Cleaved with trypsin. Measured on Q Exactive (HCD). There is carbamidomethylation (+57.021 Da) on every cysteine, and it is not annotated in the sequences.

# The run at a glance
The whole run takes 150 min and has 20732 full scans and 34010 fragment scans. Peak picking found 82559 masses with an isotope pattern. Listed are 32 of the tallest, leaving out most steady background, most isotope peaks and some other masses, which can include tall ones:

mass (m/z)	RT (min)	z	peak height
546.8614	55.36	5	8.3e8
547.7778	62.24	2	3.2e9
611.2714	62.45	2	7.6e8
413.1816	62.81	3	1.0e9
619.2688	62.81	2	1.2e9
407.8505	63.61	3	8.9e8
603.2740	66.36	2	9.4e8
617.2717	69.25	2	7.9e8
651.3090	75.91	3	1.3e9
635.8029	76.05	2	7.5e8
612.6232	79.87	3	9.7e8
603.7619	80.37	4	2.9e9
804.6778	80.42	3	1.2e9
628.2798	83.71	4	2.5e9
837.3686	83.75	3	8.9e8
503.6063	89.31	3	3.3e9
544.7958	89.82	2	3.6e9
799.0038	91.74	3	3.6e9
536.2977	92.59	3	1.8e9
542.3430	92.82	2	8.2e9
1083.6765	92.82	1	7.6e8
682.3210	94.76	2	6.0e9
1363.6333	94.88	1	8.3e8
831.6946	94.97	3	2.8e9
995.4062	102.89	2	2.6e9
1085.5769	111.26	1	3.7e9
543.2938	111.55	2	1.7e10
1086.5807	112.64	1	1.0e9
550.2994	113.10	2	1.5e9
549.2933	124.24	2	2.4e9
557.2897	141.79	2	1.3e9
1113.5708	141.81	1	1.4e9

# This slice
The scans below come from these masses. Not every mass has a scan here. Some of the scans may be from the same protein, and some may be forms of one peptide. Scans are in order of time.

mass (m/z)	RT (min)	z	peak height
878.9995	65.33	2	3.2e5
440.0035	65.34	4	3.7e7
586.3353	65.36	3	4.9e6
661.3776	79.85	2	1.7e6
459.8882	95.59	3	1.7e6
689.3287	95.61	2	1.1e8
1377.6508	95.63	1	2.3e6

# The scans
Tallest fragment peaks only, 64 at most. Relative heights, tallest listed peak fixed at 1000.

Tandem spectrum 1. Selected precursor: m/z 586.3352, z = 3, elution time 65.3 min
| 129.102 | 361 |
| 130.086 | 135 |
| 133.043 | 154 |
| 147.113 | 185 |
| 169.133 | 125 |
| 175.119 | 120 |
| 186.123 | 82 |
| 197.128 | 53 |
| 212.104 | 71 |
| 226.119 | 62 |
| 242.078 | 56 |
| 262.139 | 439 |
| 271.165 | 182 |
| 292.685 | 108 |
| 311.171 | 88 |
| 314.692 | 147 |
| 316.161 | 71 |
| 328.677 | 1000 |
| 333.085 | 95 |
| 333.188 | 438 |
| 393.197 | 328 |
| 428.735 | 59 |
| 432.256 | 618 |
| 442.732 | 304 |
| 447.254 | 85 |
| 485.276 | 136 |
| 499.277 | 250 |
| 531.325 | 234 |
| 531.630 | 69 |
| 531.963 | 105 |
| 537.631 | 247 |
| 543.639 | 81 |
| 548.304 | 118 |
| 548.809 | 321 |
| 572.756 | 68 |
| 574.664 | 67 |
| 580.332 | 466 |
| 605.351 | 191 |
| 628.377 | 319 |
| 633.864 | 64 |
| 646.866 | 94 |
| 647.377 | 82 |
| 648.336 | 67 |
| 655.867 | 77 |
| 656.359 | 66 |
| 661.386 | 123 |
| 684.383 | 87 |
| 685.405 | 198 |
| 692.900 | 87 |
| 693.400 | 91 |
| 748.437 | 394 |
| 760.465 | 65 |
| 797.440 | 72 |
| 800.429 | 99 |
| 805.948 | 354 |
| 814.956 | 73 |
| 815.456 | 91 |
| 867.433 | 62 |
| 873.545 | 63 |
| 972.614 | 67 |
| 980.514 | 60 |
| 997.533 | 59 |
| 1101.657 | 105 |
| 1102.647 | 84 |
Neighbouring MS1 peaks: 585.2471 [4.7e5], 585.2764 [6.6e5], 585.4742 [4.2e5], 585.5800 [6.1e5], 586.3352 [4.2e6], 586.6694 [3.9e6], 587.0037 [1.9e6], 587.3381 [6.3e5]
Identified fragments:
147.113	y1 +K
262.139	y2 +D
447.254	y4 +GK
548.304	y5 +T
661.386	y6 +L
760.465	y7 +V
873.545	y8 +I
972.614	y9 +V
1101.657	y10 +E
271.165	b4++
656.359	b5 +D
328.677	b5++
393.197	b6++ +E
442.732	b7++ +V
997.533	b8 +I
499.277	b8++
548.809	b9++ +V
605.351	b10++ +L
655.867	b11++ +T
684.383	b12++ +G
748.437	b13++ +K
805.948	b14++ +D
129.102	y1-H2O
130.086	y1-NH3
867.433	b7-NH3
980.514	b8-NH3
646.866	b11-H2O++
797.440	b14-NH3++
580.332	parent-H2O+++
186.123	internal GK
Best candidate: IRRDDEVIVLTGKDK - 0.99

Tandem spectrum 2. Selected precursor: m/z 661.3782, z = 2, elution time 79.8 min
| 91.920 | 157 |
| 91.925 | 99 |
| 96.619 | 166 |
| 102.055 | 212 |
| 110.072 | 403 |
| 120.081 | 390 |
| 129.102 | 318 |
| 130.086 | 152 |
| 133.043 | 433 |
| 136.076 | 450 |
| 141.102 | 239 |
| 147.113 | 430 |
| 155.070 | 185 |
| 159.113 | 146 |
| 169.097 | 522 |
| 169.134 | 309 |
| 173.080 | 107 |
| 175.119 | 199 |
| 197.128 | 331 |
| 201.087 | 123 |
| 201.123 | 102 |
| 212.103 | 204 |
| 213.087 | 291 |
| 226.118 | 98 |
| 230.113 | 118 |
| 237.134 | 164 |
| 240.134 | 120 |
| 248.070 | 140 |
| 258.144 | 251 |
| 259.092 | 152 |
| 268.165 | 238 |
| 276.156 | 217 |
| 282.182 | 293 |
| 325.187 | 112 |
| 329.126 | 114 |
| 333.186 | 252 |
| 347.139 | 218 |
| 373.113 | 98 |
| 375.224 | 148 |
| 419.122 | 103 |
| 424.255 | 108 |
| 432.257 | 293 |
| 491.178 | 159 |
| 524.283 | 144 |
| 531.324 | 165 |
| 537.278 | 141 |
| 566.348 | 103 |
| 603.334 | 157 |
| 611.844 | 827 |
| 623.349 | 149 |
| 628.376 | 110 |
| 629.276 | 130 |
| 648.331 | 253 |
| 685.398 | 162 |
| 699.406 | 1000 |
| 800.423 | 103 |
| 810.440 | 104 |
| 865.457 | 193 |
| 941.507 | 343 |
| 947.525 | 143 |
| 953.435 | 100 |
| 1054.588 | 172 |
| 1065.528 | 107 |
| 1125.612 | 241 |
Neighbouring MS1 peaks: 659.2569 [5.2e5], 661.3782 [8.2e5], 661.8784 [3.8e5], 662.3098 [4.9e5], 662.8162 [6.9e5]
Identified fragments:
147.113	y1 +K
276.156	y2 +E
375.224	y3 +V
699.406	y7
941.507	y9 +NQ
1054.588	y10 +L
1125.612	y11 +A
611.844	y12++ +P
197.128	b2 +VP
268.165	b3 +A
623.349	b6 +LNQ
947.525	b10
129.102	y1-H2O
130.086	y1-NH3
258.144	y2-H2O
810.440	y8-NH3
603.334	y12-NH3++
169.134	a2
212.103	internal PGG
282.182	internal PAL
325.187	internal PGGI
424.255	internal PGGIV
524.283	internal PALNQ
102.055	E immonium
Best candidate: VPALNQPGGIVEK - 0.99

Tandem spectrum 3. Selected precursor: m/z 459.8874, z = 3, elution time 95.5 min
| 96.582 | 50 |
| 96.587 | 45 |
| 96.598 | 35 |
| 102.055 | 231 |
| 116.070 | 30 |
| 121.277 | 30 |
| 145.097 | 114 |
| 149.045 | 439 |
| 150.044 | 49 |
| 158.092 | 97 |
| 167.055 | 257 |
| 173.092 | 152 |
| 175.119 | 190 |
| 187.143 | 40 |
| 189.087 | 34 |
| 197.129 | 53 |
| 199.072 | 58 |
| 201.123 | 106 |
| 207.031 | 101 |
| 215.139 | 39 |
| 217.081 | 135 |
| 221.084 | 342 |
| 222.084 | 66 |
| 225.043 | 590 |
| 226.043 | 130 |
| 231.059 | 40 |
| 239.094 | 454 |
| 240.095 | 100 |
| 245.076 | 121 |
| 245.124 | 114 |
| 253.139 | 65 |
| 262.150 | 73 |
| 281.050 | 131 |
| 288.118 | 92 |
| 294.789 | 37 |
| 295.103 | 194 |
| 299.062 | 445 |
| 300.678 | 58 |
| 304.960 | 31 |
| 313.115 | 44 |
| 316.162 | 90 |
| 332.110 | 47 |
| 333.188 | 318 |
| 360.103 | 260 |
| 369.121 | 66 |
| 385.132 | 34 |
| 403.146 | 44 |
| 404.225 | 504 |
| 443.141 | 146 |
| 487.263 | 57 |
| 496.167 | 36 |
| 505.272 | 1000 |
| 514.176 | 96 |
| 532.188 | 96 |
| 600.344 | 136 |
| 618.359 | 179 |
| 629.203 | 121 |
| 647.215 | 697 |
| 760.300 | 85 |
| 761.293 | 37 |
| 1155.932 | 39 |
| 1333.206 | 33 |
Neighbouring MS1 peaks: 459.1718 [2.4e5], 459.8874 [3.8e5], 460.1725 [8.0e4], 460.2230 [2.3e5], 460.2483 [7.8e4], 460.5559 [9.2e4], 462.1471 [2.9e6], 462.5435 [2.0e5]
Identified fragments:
175.119	y1 +R
262.150	y2 +S
333.188	y3 +A
404.225	y4 +A
505.272	y5 +T
253.139	y5++
618.359	y6 +L
245.076	b2 +DE
360.103	b3 +D
532.188	b5 +TA
647.215	b6 +D
760.300	b7 +I
158.092	y1-NH3
245.124	y2-NH3
316.162	y3-NH3
487.263	y5-H2O
600.344	y6-H2O
300.678	y6-H2O++
443.141	b4-H2O
514.176	b5-H2O
629.203	b6-H2O
217.081	a2
332.110	a3
145.097	internal TA-CO
173.092	internal TA
187.143	internal LT-CO
197.129	internal LT-H2O
215.139	internal LT
288.118	internal DTA
403.146	internal DTAD
102.055	E immonium
Best candidate: DEDTADILTAASR - 0.99

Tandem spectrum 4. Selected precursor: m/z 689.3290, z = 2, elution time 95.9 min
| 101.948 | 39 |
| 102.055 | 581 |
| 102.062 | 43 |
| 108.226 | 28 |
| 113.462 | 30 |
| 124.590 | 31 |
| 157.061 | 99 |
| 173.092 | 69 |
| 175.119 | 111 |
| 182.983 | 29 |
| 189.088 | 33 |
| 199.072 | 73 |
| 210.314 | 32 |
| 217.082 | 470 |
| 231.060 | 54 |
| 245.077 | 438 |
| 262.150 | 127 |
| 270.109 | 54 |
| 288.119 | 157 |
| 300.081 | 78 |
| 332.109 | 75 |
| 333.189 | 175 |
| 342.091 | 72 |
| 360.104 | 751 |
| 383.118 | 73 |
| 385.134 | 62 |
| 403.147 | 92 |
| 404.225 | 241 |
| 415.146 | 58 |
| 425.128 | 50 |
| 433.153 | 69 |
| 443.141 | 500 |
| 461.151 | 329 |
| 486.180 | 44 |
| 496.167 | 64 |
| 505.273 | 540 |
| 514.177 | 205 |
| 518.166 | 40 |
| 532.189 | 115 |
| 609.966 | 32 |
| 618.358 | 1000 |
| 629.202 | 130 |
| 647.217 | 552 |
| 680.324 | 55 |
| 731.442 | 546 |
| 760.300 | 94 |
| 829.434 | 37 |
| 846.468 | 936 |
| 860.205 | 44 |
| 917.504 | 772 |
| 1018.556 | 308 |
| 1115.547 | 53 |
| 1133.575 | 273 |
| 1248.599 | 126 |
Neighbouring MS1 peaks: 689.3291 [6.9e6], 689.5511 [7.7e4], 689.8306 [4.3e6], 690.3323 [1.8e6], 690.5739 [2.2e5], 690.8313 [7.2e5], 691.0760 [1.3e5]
Same neutral mass as scan 3, at another charge and at about the same time. Shared peaks include that scan's b6, b7, y1, y2, y3, y4, y5 and y6.
Identified fragments:
175.119	y1 +R
262.150	y2 +S
333.189	y3 +A
404.225	y4 +A
505.273	y5 +T
618.358	y6 +L
731.442	y7 +I
846.468	y8 +D
917.504	y9 +A
1018.556	y10 +T
1133.575	y11 +D
245.077	b2 +DE
360.104	b3 +D
461.151	b4 +T
532.189	b5 +A
647.217	b6 +D
760.300	b7 +I
829.434	y8-NH3
342.091	b3-H2O
443.141	b4-H2O
514.177	b5-H2O
629.202	b6-H2O
217.082	a2
332.109	a3
680.324	parent-H2O++
173.092	internal TA
270.109	internal DTA-H2O
288.119	internal DTA
403.147	internal DTAD
102.055	E immonium
Best candidate: DEDTADILTAASR - 0.99

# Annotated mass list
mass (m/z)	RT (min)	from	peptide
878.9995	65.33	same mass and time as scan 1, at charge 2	IRRDDEVIVLTGKDK
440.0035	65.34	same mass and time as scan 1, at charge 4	IRRDDEVIVLTGKDK
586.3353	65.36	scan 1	IRRDDEVIVLTGKDK
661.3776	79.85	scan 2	VPALNQPGGIVEK
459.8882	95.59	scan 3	DEDTADILTAASR
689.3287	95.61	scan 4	DEDTADILTAASR
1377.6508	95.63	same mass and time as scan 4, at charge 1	DEDTADILTAASR